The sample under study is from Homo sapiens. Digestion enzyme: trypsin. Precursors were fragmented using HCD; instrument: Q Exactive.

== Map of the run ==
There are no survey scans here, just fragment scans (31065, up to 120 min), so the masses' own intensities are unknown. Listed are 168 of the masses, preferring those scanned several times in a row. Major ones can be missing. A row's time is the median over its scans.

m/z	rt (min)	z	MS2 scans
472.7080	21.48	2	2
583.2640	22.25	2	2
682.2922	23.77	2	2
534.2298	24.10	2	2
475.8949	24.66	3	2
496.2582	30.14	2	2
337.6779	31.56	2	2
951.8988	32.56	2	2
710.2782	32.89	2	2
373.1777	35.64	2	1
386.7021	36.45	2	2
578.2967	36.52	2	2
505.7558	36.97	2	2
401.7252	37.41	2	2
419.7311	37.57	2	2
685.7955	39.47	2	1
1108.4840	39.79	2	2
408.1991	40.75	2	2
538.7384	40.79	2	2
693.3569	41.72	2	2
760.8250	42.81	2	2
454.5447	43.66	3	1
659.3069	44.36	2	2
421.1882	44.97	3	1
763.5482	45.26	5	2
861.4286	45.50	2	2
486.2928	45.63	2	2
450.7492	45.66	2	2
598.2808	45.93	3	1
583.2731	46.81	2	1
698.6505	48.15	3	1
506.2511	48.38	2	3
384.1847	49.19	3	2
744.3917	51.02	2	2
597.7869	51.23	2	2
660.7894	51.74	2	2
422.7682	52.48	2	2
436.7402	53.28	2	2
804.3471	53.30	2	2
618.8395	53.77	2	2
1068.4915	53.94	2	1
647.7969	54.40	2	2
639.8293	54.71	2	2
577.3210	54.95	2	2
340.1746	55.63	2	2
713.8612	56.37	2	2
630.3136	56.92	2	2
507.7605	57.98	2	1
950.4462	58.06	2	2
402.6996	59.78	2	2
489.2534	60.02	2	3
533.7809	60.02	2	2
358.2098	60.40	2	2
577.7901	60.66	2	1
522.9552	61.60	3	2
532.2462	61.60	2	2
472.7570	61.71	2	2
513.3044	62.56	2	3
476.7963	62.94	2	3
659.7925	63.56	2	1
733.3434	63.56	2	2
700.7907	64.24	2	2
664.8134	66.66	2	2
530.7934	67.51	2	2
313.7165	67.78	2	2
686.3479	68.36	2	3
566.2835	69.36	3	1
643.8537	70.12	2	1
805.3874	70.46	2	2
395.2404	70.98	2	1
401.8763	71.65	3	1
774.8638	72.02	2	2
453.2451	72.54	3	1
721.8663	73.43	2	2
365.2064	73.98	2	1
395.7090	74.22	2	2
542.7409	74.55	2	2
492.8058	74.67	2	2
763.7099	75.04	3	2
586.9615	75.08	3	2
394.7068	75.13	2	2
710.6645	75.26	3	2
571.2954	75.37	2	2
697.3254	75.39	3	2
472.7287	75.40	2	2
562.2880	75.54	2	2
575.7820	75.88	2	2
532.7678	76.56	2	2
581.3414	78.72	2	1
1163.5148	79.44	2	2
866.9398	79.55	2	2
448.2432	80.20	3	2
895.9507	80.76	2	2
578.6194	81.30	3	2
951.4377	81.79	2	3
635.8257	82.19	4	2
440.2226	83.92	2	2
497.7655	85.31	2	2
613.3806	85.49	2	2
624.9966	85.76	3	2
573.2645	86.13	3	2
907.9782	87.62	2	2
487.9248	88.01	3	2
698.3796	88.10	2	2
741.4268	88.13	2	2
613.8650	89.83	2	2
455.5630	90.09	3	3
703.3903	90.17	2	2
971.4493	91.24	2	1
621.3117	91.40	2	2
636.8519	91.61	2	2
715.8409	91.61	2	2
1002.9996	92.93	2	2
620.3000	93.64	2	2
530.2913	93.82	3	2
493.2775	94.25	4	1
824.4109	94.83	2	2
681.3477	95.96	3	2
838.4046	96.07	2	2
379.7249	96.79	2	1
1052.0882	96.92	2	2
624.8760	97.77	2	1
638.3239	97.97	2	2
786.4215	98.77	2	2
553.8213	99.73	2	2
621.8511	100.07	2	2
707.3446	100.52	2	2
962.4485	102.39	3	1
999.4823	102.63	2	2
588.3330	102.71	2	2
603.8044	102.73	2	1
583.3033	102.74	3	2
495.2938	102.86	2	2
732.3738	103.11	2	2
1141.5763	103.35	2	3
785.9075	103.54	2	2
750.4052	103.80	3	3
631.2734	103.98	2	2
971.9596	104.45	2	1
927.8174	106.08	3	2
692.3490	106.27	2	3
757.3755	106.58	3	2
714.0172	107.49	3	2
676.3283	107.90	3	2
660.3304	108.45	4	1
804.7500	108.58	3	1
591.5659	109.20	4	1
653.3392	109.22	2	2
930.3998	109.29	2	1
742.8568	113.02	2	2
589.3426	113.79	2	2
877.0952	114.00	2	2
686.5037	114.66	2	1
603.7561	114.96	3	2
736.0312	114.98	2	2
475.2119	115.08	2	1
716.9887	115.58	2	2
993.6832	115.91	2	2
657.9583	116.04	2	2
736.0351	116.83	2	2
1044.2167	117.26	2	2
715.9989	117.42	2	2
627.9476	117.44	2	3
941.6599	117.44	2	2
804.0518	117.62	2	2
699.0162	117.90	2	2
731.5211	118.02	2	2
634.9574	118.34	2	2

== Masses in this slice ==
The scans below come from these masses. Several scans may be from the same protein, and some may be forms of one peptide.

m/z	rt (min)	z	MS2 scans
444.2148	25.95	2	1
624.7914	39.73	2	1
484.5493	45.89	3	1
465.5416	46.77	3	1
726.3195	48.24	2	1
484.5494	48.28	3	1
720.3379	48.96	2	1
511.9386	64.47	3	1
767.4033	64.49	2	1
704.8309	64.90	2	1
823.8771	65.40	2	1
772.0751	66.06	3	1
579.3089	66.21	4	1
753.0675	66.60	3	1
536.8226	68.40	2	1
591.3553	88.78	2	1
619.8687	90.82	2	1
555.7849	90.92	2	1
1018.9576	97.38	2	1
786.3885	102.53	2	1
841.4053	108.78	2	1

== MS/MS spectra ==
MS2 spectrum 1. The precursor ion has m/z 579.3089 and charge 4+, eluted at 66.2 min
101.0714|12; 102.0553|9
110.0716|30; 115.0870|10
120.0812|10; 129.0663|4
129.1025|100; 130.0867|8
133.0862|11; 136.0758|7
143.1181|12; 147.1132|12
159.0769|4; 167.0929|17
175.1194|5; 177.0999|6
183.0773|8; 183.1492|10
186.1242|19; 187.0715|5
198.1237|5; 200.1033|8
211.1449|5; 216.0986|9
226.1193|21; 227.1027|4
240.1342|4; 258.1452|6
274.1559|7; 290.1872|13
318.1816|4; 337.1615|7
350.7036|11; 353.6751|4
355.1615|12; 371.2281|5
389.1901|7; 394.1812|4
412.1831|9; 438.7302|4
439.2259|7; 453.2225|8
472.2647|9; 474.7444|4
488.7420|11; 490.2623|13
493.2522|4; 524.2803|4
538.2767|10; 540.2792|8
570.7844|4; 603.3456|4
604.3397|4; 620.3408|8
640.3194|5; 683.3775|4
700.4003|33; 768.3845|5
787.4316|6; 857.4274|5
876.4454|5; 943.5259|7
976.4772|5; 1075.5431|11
Top candidate: AQH(cam)VFQHAVPQEGKPITNQK - 0.50; or (cam)-AQHVFQHAVPQEGKPITNQK - 0.10
Too few site-determining ions to place the modification firmly.
Source protein: Bleomycin hydrolase (BLMH, Q13867), if the peptide is right
Marked peaks under the best match:
y1-H2O 129.10
y6 700.40
imm H 110.07
y4 490.26
PQE internal 355.16
y1 147.11
imm Q 101.07
b9 1075.54
b8++ 488.74
y6++ 350.70
b9++ 538.28
imm F 120.08
PQEG internal 412.18
imm E 102.06
y1-NH3 130.09
b2-NH3 183.08
y11++ 620.34
b7++ 453.22
b2 200.10
PQEGK internal 540.28
QHA internal 337.16
y2-NH3 258.15
b8 976.48
b6 768.38
b5 640.32
b4 493.25
y5 603.35
b3 394.18
y6-NH3 683.38

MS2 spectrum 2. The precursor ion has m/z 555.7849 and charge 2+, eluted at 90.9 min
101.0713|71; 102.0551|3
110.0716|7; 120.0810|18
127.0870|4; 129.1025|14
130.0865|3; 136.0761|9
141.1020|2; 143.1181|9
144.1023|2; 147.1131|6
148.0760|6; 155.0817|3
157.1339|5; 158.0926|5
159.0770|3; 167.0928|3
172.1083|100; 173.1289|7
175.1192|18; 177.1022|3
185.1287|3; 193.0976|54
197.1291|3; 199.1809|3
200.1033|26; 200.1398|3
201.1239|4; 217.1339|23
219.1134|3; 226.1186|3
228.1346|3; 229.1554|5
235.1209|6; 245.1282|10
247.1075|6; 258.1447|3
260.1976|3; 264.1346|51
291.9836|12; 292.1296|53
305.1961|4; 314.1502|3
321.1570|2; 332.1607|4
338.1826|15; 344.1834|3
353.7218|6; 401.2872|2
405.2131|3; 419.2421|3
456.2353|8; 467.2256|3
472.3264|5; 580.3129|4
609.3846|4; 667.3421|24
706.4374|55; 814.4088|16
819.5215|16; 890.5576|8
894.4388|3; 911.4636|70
Top candidate: (cam)-AAPFSLEYR - 0.65
Source protein: Inorganic pyrophosphatase (PPA1, Q15181), if the peptide is right
Marked peaks:
a2 172.11
a1 101.07
y7 911.46
b2 200.10
y5 667.34
PF-CO internal 217.13
imm F 120.08
y1 175.12
y6 814.41
y2 338.18
PF internal 245.13
imm Y 136.08
y7++ 456.24
SL-CO internal 173.13
y1-NH3 158.09
PFS internal 332.16
y4 580.31
SL internal 201.12
imm E 102.06
y7-NH3 894.44
y3 467.23
PFS-H2O internal 314.15
y2-NH3 321.16

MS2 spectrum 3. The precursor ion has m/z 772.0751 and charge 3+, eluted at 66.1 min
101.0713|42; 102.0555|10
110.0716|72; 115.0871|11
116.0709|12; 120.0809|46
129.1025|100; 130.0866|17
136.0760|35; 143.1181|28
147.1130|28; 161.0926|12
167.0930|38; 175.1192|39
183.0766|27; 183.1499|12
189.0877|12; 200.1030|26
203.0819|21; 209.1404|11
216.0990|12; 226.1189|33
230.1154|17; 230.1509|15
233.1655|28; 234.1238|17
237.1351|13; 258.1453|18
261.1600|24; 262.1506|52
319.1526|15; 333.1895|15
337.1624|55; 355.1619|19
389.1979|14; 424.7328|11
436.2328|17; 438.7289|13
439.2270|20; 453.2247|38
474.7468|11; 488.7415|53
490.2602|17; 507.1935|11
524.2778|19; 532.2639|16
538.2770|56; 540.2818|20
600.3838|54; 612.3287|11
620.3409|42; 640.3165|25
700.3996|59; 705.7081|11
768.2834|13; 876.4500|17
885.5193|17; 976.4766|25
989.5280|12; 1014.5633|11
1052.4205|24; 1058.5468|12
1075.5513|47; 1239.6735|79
Top candidate: AQHVFQH(cam)AVPQEGKPITNQK - 0.65
Source protein: Bleomycin hydrolase (BLMH, Q13867), if the peptide is right
Marked peaks:
y1-H2O 129.10
y11 1239.67
imm H 110.07
y6 700.40
b9++ 538.28
b3 337.16
b8++ 488.74
b9 1075.55
imm F 120.08
y11++ 620.34
imm Q 101.07
b7++ 453.22
PQ internal 226.12
y1 147.11
b2-NH3 183.08
b2 200.10
b8 976.48
PQEGK internal 540.28
PQE internal 355.16
y2-NH3 258.15
b4 436.23
y8 885.52
y4 490.26
y1-NH3 130.09
b3-H2O 319.15
HV internal 237.14
TN internal 216.10
y17++ 989.53
HV-CO internal 209.14
y9 1014.56
y18+++ 705.71
imm E 102.06

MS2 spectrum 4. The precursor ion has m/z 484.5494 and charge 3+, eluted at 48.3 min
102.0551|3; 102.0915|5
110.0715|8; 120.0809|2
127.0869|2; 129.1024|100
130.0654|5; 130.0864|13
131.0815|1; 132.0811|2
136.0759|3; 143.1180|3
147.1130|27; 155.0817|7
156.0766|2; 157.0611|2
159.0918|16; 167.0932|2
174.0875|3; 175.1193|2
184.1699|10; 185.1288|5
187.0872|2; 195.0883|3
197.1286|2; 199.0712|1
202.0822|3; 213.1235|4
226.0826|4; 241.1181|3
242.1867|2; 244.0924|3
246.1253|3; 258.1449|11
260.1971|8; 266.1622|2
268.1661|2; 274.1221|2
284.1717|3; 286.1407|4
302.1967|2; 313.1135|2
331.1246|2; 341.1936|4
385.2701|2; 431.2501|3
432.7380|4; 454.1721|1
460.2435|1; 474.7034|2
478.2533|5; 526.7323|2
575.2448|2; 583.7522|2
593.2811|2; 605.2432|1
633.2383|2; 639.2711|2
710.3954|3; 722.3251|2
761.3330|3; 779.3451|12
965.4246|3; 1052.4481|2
Top candidate: (cam)-VENSWGEDHGHK - 0.65; or VE(cam)NSWGEDHGHK - 0.05
Too few site-determining ions to place the modification firmly.
Source protein: Bleomycin hydrolase (BLMH, Q13867), if the peptide is right
Marked peaks under the best match:
a1 129.10
y1 147.11
imm W 159.09
y1-NH3 130.09
y7 779.35
a2 258.14
imm H 110.07
y4 478.25
b2 286.14
EN-H2O internal 226.08
y3 341.19
imm E 102.06
HG internal 195.09
y7-H2O 761.33
NS-CO internal 174.09
NS internal 202.08
y2 284.17
y8 965.42
EN internal 244.09
y11-H2O++ 639.27
y5 593.28
y2-H2O 266.16
ENS-H2O internal 313.11
y9++ 526.73
y6 722.33
y10++ 583.75
HG-CO internal 167.09
y8-NH3++ 474.70
y10-NH3++ 575.24
ENS internal 331.12
y9 1052.45
y4-H2O 460.24

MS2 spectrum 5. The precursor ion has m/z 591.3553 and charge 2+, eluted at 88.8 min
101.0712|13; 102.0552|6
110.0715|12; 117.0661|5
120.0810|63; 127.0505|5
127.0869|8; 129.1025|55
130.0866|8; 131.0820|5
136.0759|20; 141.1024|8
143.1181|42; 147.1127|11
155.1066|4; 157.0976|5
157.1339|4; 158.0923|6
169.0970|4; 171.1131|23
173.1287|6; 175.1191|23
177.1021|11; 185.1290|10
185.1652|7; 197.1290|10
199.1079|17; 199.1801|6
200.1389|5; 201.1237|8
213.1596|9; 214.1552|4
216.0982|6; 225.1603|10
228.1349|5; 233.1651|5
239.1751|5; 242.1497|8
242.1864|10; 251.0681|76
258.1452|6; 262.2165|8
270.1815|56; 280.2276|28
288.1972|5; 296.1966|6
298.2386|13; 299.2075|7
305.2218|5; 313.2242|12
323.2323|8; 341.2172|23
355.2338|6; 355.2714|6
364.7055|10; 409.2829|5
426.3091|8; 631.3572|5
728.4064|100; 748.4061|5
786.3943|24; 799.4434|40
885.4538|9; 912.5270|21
Top candidate: LGVLAPSQLQR - 0.99
Source protein: Cytosolic phospholipase A2 beta (PLA2G4B, P0C869)
Marked peaks:
y6 728.41
b3 270.18
a2 143.12
y7 799.44
GVLA internal 341.22
b2 171.11
y1 175.12
y8 912.53
imm Q 101.07
a3 242.19
y6++ 364.71
y1-NH3 158.09
y5 631.36

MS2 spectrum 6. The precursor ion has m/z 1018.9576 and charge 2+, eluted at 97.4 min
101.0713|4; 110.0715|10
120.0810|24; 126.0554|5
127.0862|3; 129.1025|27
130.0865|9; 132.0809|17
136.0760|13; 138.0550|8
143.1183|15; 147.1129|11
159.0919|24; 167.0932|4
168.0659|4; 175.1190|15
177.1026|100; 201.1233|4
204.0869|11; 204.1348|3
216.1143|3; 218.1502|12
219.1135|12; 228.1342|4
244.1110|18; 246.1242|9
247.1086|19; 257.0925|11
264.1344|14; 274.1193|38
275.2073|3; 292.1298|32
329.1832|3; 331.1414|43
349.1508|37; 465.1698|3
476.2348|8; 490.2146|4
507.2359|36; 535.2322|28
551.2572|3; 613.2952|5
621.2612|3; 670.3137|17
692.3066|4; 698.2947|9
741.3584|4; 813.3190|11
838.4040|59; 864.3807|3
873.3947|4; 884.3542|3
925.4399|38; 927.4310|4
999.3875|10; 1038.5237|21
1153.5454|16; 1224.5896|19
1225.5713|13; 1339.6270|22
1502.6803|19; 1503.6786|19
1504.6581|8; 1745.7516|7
Top candidate: (cam)-FSGWYDADLSPAGHEEAK - 0.75
Source protein: Phosphoglycerate mutase 1 (PGAM1, P18669), if the peptide is right
Marked peaks:
a1 177.10
y8 838.40
b3-H2O 331.14
y9 925.44
b2-H2O 274.12
b3 349.15
a4 507.24
b2 292.13
b4 535.23
y1-H2O 129.10
imm F 120.08
imm W 159.09
y13 1339.63
y10 1038.52
y14 isotope 1503.68
y14 1502.68
y12 1224.59
y6 670.31
y11 1153.55
a2 264.13
imm Y 136.08
y2 218.15
y1 147.11
b6 813.32
b8 999.39
imm H 110.07
y1-NH3 130.09
b5 698.29
y4 476.23
y5 613.30
y2-NH3 201.12
y16++ 873.39
y7 741.36
y3-H2O 329.18
b7 884.35
y16-H2O++ 864.38
PAGHEE internal 621.26

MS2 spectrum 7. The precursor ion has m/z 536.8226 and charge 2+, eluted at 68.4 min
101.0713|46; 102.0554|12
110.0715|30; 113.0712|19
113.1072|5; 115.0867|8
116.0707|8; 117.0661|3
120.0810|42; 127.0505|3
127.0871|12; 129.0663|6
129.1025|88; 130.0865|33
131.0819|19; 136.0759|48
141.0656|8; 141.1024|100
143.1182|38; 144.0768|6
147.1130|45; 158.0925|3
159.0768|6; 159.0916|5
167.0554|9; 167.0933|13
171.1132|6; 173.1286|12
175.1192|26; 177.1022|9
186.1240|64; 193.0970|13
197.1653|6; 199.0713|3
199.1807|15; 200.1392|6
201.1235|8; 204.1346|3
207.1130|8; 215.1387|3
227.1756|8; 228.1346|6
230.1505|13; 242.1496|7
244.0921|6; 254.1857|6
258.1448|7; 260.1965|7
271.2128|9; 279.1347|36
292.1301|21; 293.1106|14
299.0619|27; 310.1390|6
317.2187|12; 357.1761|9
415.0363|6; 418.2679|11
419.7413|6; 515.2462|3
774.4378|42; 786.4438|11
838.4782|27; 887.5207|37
Top candidate: (cam)-KINELTGIK - 0.80; or K(cam)INELTGIK - 0.10
Too few site-determining ions to place the modification firmly.
Source protein: 26S proteasome regulatory subunit 7 (PSMC2, P35998)
Marked peaks under the best match:
y1-H2O 129.10
b1 186.12
y1 147.11
y7 774.44
y8 887.52
y1-NH3 130.09
imm E 102.06
y3 317.22
y4 418.27
INE internal 357.18
a2 271.21
y4-NH3++ 201.12
y2 260.20

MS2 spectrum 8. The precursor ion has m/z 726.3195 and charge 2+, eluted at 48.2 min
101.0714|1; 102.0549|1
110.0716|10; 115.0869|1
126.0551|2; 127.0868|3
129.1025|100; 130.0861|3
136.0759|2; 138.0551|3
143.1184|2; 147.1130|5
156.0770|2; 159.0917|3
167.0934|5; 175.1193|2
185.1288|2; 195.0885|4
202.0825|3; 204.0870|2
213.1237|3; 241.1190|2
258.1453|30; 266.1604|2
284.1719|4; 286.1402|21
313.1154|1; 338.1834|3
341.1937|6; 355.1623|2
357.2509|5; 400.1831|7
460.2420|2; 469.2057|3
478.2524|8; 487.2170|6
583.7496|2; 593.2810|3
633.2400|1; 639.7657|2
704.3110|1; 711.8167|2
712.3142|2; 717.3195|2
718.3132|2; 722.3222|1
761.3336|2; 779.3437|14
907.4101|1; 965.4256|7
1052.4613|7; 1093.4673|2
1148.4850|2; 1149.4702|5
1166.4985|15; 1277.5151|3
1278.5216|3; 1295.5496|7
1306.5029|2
Top candidate: (cam)-VENSWGEDHGHK - 0.80
Source protein: Bleomycin hydrolase (BLMH, Q13867), if the peptide is right
Marked peaks:
a1 129.10
a2 258.15
b2 286.14
y10 1166.50
y7 779.34
imm H 110.07
y4 478.25
b3 400.18
y8 965.43
y11 1295.55
y9 1052.46
y3 341.19
b4 487.22
y10-NH3 1149.47
y1 147.11
HG-CO internal 167.09
y2 284.17
HG internal 195.09
y11-NH3 1278.52
y1-NH3 130.09
imm W 159.09
y5 593.28
b4-H2O 469.21
NS internal 202.08
y10-H2O 1148.49
y7-H2O 761.33
y2-H2O 266.16
y10++ 583.75
p-H2O++ 717.32
y4-H2O 460.24
y11-NH3++ 639.77
y6 722.32
imm E 102.05
y6-H2O 704.31

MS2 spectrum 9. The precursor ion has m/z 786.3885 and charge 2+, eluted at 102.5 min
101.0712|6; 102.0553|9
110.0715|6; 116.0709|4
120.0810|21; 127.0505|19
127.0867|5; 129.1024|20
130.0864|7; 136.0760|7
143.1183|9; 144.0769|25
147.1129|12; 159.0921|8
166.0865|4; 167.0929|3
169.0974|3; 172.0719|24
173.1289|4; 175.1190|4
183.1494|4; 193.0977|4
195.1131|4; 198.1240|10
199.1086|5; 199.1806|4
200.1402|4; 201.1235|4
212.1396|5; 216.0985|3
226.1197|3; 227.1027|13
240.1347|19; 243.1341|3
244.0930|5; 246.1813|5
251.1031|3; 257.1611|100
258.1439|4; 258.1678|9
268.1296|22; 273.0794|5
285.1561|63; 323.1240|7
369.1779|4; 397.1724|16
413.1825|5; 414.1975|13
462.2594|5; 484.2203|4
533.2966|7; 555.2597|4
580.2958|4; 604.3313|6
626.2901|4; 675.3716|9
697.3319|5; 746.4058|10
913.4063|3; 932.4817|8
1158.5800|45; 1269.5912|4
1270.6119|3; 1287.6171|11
Top candidate: (cam)-NLEPEWAAAASEVK - 0.75
Source protein: Protein disulfide-isomerase A6 (PDIA6, Q15084), if the peptide is right
Marked peaks:
a2 257.16
b2 285.16
y11 1158.58
a1 144.08
b1 172.07
b2-NH3 268.13
y1-H2O 129.10
b3-NH3 397.17
b3 414.20
EP internal 227.10
y1 147.11
y12 1287.62
y8 746.41
y7 675.37
imm E 102.06
y9 932.48
imm W 159.09
y1-NH3 130.09
y5 533.30
y6 604.33
EP-CO internal 199.11
PEW internal 413.18
y4 462.26
y2 246.18
PEWA internal 484.22
PEWAA internal 555.26
PEWAAA internal 626.29
LE internal 243.13

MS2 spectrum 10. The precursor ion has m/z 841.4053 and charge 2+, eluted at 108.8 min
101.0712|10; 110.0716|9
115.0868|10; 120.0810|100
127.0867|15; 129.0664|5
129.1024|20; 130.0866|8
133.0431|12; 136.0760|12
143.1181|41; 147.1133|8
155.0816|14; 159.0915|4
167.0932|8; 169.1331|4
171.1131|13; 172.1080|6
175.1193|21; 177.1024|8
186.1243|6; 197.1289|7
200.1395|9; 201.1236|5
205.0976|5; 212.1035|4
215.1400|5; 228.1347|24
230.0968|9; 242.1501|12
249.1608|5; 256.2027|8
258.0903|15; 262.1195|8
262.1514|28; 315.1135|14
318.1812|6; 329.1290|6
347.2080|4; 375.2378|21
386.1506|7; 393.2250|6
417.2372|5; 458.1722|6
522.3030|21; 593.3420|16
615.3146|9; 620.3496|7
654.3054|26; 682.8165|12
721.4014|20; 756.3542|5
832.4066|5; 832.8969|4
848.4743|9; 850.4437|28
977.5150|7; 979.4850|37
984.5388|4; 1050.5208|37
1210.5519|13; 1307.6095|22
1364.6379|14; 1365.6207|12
Top candidate: LGFGPC(cam)AEEQAFLSR - 0.99
Source protein: Cytosolic phospholipase A2 beta (PLA2G4B, P0C869)
Marked peaks:
imm F 120.08
a2 143.12
y9 1050.52
y8 979.49
y2 262.15
y7 850.44
y11++ 654.31
y11 1307.61
y4 522.30
y1 175.12
y3 375.24
y6 721.40
y5 593.34
GP-CO internal 127.09
PC(cam) internal 258.09
GPC(cam) internal 315.11
y12 1364.64
GP internal 155.08
b2 171.11
y10 1210.55
imm C(cam) 133.04
y12++ 682.82
imm Q 101.07
PC(cam)-CO internal 230.10
GFG internal 262.12
GF-CO internal 177.10
GPC(cam)A internal 386.15
PC(cam)A internal 329.13
b3 318.18
PC(cam)AE internal 458.17
LS internal 201.12
GF internal 205.10
p-H2O++ 832.41
y13++ 756.35
p-NH3++ 832.90

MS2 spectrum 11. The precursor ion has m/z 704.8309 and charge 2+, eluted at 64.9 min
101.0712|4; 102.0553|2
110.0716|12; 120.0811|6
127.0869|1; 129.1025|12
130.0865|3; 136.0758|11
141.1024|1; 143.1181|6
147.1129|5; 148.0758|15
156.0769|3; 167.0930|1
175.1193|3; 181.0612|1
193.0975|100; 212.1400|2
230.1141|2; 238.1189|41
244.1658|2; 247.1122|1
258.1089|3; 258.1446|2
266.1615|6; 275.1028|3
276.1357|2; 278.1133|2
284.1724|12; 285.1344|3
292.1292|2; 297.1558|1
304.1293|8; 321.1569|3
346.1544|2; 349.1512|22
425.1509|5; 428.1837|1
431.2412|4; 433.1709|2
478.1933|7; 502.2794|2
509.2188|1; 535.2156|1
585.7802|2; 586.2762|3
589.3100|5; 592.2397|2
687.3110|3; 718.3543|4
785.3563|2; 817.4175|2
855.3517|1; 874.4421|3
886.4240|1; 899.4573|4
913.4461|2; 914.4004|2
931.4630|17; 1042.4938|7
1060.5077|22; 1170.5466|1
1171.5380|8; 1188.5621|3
Top candidate: (cam)-YQEGGVESAFHK - 0.85
Source protein: Macrophage-capping protein (CAPG, P40121)
Marked peaks:
a1 193.10
y10 1060.51
b2 349.15
y9 931.46
imm H 110.07
y2 284.17
y1-H2O 129.10
imm Y 136.08
y11-NH3 1171.54
b3 478.19
y10-H2O 1042.49
y2-H2O 266.16
imm F 120.08
y5 589.31
y1 147.11
y3 431.24
y6 718.35
imm Q 101.07
a2 321.16
FH internal 285.13
QE internal 258.11
y11 1188.56
y11-NH3++ 586.28
y8 874.44
y1-NH3 130.09
y4 502.28
QE-CO internal 230.11
y11-H2O++ 585.78
b5 592.24
y7 817.42
imm E 102.06
y9-H2O 913.45
b4 535.22
y11-H2O 1170.55

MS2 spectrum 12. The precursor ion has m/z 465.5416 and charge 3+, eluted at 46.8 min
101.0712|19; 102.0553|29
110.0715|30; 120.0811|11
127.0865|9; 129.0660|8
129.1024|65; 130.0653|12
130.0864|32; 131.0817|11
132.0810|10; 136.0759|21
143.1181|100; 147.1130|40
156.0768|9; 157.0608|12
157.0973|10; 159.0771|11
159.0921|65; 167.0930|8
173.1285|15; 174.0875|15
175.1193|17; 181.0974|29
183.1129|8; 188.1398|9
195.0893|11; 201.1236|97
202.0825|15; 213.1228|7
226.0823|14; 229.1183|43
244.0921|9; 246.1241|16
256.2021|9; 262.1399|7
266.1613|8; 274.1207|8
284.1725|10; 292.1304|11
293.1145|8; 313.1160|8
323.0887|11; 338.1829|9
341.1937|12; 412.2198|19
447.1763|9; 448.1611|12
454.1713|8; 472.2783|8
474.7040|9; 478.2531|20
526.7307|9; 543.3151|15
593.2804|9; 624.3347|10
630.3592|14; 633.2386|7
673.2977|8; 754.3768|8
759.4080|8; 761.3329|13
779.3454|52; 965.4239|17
Top candidate: VENSWGEDHGHK - 0.99
Source protein: Bleomycin hydrolase (BLMH, Q13867)
Marked peaks:
a2 201.12
imm W 159.09
y1-H2O 129.10
y7 779.35
b2 229.12
y1 147.11
y1-NH3 130.09
imm H 110.07
imm E 102.06
y4 478.25
y8 965.42
y7-H2O 761.33
y3 341.19
y2 284.17
y8-NH3++ 474.70
y9++ 526.73
DHGH internal 447.18
y5 593.28
y2-H2O 266.16
b6 673.30

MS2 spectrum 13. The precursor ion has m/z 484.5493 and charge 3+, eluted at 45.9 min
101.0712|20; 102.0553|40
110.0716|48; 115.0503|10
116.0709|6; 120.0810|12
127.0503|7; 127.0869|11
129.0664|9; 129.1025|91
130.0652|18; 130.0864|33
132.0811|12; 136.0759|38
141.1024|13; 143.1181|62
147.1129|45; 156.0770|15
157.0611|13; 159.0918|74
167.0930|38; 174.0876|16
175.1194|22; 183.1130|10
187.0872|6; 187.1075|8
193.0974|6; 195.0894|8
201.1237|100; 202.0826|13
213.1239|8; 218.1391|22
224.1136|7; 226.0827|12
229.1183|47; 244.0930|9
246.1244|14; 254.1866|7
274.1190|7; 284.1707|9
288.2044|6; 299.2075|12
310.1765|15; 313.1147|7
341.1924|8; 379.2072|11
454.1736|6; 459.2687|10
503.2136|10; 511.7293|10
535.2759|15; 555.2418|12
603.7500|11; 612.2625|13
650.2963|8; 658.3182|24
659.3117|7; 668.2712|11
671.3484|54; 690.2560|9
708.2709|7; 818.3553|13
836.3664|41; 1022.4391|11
Compared with scan 12, the neutral mass is about 57.02 Da heavier. The peaks in common include scan 12's b2, y1, y2 and y3. Shifted by that mass, divided by the ion's charge: that scan's y4 to 535.28, y5 to 650.30, y7 to 836.37, y8 to 1022.44, y9++ to 555.24.
Top candidate: VENSWGEDH(cam)GHK - 0.80; or VENSWGEDHGH(cam)K - 0.05
Too few site-determining ions to place the modification firmly.
Source protein: Bleomycin hydrolase (BLMH, Q13867)
Marked peaks under the best match:
a2 201.12
y1-H2O 129.10
imm W 159.09
imm H 110.07
b2 229.12
y1 147.11
y7 836.37
imm E 102.06
GH-CO internal 167.09
y1-NH3 130.09
NS-CO internal 174.09
y4 535.28
SW-CO internal 246.12
NS internal 202.08
y7-H2O 818.36
y10++ 612.26
EN-H2O internal 226.08
y9++ 555.24
y8 1022.44
y10-NH3++ 603.75
y11-NH3++ 668.27
y8++ 511.73
y8-NH3++ 503.21
EN internal 244.09
y2 284.17
y5 650.30
GH internal 195.09
y3 341.19
SW internal 274.12

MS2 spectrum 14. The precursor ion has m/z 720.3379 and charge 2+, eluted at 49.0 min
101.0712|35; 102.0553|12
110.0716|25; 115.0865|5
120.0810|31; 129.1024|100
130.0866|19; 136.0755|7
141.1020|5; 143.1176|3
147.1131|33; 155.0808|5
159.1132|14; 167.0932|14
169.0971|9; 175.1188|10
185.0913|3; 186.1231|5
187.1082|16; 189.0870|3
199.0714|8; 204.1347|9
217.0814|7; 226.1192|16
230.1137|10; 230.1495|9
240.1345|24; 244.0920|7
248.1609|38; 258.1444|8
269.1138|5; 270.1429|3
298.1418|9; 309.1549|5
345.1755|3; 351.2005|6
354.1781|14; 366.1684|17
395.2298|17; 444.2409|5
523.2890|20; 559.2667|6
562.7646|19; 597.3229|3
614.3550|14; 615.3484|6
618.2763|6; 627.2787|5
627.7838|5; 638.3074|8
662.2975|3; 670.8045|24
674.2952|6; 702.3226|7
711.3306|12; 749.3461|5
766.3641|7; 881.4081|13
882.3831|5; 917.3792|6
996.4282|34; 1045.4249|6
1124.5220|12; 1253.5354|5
Top candidate: VSEKDDQDGAFTK - 0.99
Source protein: Bleomycin hydrolase (BLMH, Q13867)
Marked peaks:
y1-H2O 129.10
y2 248.16
imm Q 101.07
y9 996.43
y1 147.11
imm F 120.08
EK-H2O internal 240.13
y12++ 670.80
y5 523.29
y10++ 562.76
y1-NH3 130.09
y3 395.23
b2 187.11
a2 159.11
y8 881.41
y10 1124.52
p-H2O++ 711.33
imm E 102.06
y2-H2O 230.15
b3-H2O 298.14
b2-H2O 169.10
EK internal 258.14
SE-H2O internal 199.07
y6 638.31
y7 766.36
SE internal 217.08
DQ internal 244.09
b8 917.38
y11-H2O++ 618.28
b5 559.27
b6 674.30
b10 1045.42
y11++ isotope 627.78
y11++ 627.28
b4 444.24
y7-NH3 749.35
SEK internal 345.18
y12-NH3++ 662.30
SE-CO internal 189.09

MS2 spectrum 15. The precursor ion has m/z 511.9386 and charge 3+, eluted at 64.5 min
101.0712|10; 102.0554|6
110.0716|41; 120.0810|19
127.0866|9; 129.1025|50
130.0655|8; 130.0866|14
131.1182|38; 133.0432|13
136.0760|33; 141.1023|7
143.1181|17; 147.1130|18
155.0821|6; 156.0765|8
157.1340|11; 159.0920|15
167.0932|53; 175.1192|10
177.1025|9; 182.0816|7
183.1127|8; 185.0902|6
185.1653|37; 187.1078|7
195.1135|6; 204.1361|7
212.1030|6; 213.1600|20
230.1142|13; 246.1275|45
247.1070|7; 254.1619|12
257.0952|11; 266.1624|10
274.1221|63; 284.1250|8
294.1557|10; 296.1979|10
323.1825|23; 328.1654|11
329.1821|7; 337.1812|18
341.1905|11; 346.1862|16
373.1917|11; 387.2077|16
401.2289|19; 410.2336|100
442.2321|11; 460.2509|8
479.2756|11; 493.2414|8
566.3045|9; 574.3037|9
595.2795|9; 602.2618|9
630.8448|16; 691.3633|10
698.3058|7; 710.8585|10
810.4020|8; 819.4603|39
Top candidate: IC(cam)LVNDPRPQH(cam)K - 0.75
Source protein: Bleomycin hydrolase (BLMH, Q13867), if the peptide is right
Marked peaks:
y6++ 410.23
b2 274.12
y1-H2O 129.10
a2 246.13
imm H 110.07
y6 819.46
y2-H2O 323.18
y1 147.11
y10++ 630.84
b3 387.21
y1-NH3 130.09
imm C(cam) 133.04
C(cam)LV internal 373.19
PRPQ internal 479.28
y2 341.19
LVND internal 442.23
y11++ 710.86
imm Q 101.07
y4 566.30
y9++ 574.30

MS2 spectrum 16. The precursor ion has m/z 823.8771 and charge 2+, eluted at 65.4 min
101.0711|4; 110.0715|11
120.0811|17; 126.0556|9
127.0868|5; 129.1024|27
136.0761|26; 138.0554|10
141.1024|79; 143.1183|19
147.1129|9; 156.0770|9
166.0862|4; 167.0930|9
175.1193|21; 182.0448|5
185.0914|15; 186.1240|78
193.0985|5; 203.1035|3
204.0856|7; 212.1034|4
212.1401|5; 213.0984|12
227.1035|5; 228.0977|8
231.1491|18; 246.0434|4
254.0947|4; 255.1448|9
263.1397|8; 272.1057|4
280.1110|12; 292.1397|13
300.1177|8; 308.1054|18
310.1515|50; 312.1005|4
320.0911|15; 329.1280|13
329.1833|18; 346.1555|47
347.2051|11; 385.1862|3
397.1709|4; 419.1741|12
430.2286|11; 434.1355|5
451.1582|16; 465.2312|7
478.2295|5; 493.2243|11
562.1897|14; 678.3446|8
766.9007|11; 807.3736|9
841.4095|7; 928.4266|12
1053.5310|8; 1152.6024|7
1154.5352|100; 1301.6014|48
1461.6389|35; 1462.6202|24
Top candidate: (cam)-KC(cam)FPESYTTEATR - 0.70; or K(cam)C(cam)FPESYTTEATR - 0.15
Too few site-determining ions to place the modification firmly.
Source protein: Bleomycin hydrolase (BLMH, Q13867)
Marked peaks under the best match:
y10 1154.54
b1 186.12
y11 1301.60
b2 346.16
y12 1461.64
imm Y 136.08
y1 175.12
C(cam)F internal 308.11
imm F 120.08
TT-H2O internal 185.09
b2-NH3 329.13
C(cam)F-CO internal 280.11
b3 493.22
y3 347.21
y6 678.34
a3 465.23
y7 841.41
PE internal 227.10
TT internal 203.10

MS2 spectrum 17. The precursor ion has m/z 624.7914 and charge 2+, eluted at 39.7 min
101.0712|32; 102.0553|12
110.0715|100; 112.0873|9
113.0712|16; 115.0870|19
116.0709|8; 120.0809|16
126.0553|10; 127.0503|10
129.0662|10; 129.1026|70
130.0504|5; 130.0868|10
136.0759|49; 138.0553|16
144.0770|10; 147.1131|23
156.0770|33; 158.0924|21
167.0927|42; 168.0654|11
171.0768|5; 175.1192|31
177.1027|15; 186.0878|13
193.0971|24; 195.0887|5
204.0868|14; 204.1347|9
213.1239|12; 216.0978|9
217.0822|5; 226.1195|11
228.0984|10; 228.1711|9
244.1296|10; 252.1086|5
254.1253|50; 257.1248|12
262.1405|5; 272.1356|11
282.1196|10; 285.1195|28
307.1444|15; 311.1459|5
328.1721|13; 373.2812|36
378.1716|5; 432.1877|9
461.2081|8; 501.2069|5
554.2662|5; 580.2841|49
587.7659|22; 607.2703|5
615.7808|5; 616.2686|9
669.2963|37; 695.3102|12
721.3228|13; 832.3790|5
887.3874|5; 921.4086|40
Top candidate: (cam)-NRPEDYQGGR - 0.35
Source protein: Protein disulfide-isomerase A6 (PDIA6, Q15084), if the peptide is right
Marked peaks:
y5 580.28
imm Y 136.08
y8 921.41
b5 669.30
imm Q 101.07
y1 175.12
y1-NH3 158.09
b2 328.17
y6 695.31
imm E 102.06
y3-NH3 272.14
a1 144.08
imm R-NH3 112.09
y8++ 461.21
b2-NH3 311.15
p-H2O++ 615.78
b4 554.27

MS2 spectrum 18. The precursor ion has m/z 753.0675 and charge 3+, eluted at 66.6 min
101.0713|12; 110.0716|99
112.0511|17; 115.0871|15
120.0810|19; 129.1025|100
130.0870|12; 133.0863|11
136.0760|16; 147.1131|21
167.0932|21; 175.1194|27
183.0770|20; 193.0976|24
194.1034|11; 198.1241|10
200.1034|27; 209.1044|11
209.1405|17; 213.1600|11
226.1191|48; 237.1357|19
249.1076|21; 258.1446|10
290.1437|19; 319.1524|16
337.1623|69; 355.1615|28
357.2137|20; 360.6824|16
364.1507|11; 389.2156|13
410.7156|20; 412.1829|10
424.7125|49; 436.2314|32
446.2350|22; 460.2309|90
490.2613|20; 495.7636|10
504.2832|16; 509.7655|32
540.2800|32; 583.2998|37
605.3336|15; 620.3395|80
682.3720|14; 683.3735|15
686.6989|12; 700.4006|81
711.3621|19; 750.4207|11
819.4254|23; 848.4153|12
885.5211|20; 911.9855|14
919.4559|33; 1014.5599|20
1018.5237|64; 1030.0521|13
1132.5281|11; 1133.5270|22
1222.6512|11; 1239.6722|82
Top candidate: AQHVFQHAVPQEGKPITNQK - 0.99
Source protein: Bleomycin hydrolase (BLMH, Q13867)
Marked peaks:
y1-H2O 129.10
imm H 110.07
b8++ 460.23
y11 1239.67
y6 700.40
y11++ 620.34
b3 337.16
b9 1018.52
b7++ 424.71
PQ internal 226.12
b5 583.30
b8 919.46
b4 436.23
b9++ 509.77
PQEGK internal 540.28
PQE internal 355.16
b2 200.10
y1 147.11
y4 490.26
y8 885.52
y9 1014.56
b2-NH3 183.08
b6 711.36
HV internal 237.14
imm F 120.08
HV-CO internal 209.14
b3-H2O 319.15
y6-NH3 683.37
y3 389.22
y1-NH3 130.09
y18+++ 686.70
b7 848.42
imm Q 101.07
HA internal 209.10
y11-NH3 1222.65
PQ-CO internal 198.12
y2-NH3 258.14
PQEG internal 412.18

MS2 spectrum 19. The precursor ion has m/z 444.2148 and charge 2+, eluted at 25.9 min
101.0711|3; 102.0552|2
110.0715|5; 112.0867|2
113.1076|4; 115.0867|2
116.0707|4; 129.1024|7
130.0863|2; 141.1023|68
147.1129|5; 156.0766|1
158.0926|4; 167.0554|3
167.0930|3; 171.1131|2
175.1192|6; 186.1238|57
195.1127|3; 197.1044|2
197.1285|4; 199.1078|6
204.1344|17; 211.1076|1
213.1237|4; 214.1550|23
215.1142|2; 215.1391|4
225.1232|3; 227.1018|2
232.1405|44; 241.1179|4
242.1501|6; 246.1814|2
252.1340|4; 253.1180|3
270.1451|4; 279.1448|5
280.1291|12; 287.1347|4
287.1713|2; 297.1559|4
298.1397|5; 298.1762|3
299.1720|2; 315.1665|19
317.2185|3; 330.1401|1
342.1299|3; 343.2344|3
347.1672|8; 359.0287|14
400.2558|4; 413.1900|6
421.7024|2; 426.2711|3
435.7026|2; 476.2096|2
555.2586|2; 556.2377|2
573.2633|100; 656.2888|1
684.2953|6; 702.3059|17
Top candidate: (cam)-KEPEDGR - 0.85
Source protein: Bleomycin hydrolase (BLMH, Q13867)
Marked peaks:
y5 573.26
b1 186.12
y2 232.14
b2 315.17
y6 702.31
y3 347.17
y1 175.12
EP-CO internal 199.11
y6-H2O 684.30
b2-NH3 298.14
b2-H2O 297.16
y1-NH3 158.09
y5++ 287.13
PED internal 342.13
y5-NH3 556.24
a2 287.17
EP internal 227.10
y4 476.21
imm R-NH3 112.09
y2-NH3 215.11
p-NH3++ 435.70
imm E 102.06
b5 656.29
y3-NH3 330.14

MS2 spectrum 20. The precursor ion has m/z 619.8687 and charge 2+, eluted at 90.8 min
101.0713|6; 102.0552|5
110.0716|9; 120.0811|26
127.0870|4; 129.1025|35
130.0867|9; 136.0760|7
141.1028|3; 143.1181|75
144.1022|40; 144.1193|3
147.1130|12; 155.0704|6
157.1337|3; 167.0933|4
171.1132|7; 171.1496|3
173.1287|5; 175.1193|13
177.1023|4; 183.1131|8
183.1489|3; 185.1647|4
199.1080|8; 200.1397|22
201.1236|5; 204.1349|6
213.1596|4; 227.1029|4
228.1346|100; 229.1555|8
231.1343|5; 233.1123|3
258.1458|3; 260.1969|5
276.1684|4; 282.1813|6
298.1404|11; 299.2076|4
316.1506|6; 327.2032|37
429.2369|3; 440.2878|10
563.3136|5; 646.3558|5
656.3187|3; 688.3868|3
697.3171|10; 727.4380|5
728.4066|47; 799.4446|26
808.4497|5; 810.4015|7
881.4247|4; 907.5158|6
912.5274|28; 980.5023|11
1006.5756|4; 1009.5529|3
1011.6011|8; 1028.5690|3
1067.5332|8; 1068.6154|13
Against scan 5, the neutral mass is about 57.03 Da heavier. Recurring here: that scan's y1, y6, y7 and y8. Moved by the same mass: scan 5's b2 to 228.13, b3 to 327.20.
Top candidate: (cam)-LGVLAPSQLQR - 0.90
Source protein: Cytosolic phospholipase A2 beta (PLA2G4B, P0C869)
Marked peaks:
b2 228.13
a1 143.12
y6 728.41
b3 327.20
y8 912.53
y7 799.44
a2 200.14
y10 1068.62
y1 175.12
b4 440.29
y9 1011.60
b1 171.11
imm Q 101.07
LAP internal 282.18
a3 299.21
VL-CO internal 185.16
VL internal 213.16
a1 isotope 144.12

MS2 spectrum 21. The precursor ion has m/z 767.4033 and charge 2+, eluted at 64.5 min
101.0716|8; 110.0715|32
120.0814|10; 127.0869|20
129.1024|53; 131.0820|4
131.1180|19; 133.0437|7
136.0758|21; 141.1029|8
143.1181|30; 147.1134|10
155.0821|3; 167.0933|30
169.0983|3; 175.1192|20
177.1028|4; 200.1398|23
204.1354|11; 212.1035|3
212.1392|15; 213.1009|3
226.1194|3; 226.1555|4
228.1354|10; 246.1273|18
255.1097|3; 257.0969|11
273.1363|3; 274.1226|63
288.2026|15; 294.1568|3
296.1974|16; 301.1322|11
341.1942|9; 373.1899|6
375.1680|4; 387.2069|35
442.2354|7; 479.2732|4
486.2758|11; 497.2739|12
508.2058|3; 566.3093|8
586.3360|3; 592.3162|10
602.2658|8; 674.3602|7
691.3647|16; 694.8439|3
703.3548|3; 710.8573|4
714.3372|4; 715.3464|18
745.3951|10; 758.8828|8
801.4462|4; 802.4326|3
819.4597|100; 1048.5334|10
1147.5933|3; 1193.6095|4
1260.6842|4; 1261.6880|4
Top candidate: IC(cam)LVNDPRPQH(cam)K - 0.75
Source protein: Bleomycin hydrolase (BLMH, Q13867), if the peptide is right
Marked peaks:
y6 819.46
b2 274.12
y1-H2O 129.10
b3 387.21
imm H 110.07
b6 715.35
a2 246.13
b4 486.28
y1 147.11
y8 1048.53
y2 341.19
p-NH3++ 758.88
imm Q 101.07
y4 566.31
imm C(cam) 133.04
C(cam)LV internal 373.19
y10 isotope 1261.69
y10 1260.68
y11++ 710.86
b10 1193.61
PRPQ internal 479.27
y9 1147.59
y6-NH3 802.43
PQ internal 226.12

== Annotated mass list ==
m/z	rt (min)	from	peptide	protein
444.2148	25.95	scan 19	(cam)-KEPEDGR	BLMH
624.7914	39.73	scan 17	(cam)-NRPEDYQGGR (only a guess)	PDIA6, if the peptide is right
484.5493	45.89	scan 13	VENSWGEDH(cam)GHK (site uncertain)	BLMH
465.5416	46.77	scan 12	VENSWGEDHGHK	BLMH
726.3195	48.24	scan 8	(cam)-VENSWGEDHGHK (uncertain)	BLMH, if the peptide is right
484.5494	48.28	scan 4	(cam)-VENSWGEDHGHK (uncertain)	BLMH, if the peptide is right
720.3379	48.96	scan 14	VSEKDDQDGAFTK	BLMH
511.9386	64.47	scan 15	IC(cam)LVNDPRPQH(cam)K (uncertain)	BLMH, if the peptide is right
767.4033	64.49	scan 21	IC(cam)LVNDPRPQH(cam)K (uncertain)	BLMH, if the peptide is right
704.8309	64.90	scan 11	(cam)-YQEGGVESAFHK	CAPG
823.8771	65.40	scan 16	(cam)-KC(cam)FPESYTTEATR (site uncertain)	BLMH
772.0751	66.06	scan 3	AQHVFQH(cam)AVPQEGKPITNQK (uncertain)	BLMH, if the peptide is right
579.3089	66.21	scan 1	AQH(cam)VFQHAVPQEGKPITNQK (uncertain)	BLMH, if the peptide is right
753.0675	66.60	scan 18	AQHVFQHAVPQEGKPITNQK	BLMH
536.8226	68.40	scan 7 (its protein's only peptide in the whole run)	(cam)-KINELTGIK (site uncertain)	PSMC2 (rests on one peptide)
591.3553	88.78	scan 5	LGVLAPSQLQR	PLA2G4B
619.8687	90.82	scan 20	(cam)-LGVLAPSQLQR	PLA2G4B
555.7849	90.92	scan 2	(cam)-AAPFSLEYR (uncertain)	PPA1, if the peptide is right
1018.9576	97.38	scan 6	(cam)-FSGWYDADLSPAGHEEAK (uncertain)	PGAM1, if the peptide is right
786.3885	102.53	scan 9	(cam)-NLEPEWAAAASEVK (uncertain)	PDIA6, if the peptide is right
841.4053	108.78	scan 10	LGFGPC(cam)AEEQAFLSR	PLA2G4B

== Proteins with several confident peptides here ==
- Scans 5, 10 and 20: 2 peptides of Cytosolic phospholipase A2 beta (PLA2G4B, P0C869). These scans cover residues 256-270 and 371-381 of its 781 residues.
- Scans 12, 13, 14, 16, 18 and 19: 5 peptides of Bleomycin hydrolase (BLMH, Q13867). These scans cover residues 49-68, 125-131, 163-175, 379-391 and 394-405 of its 455 residues. Scans 1, 3, 4, 8, 15 and 21 may belong here too.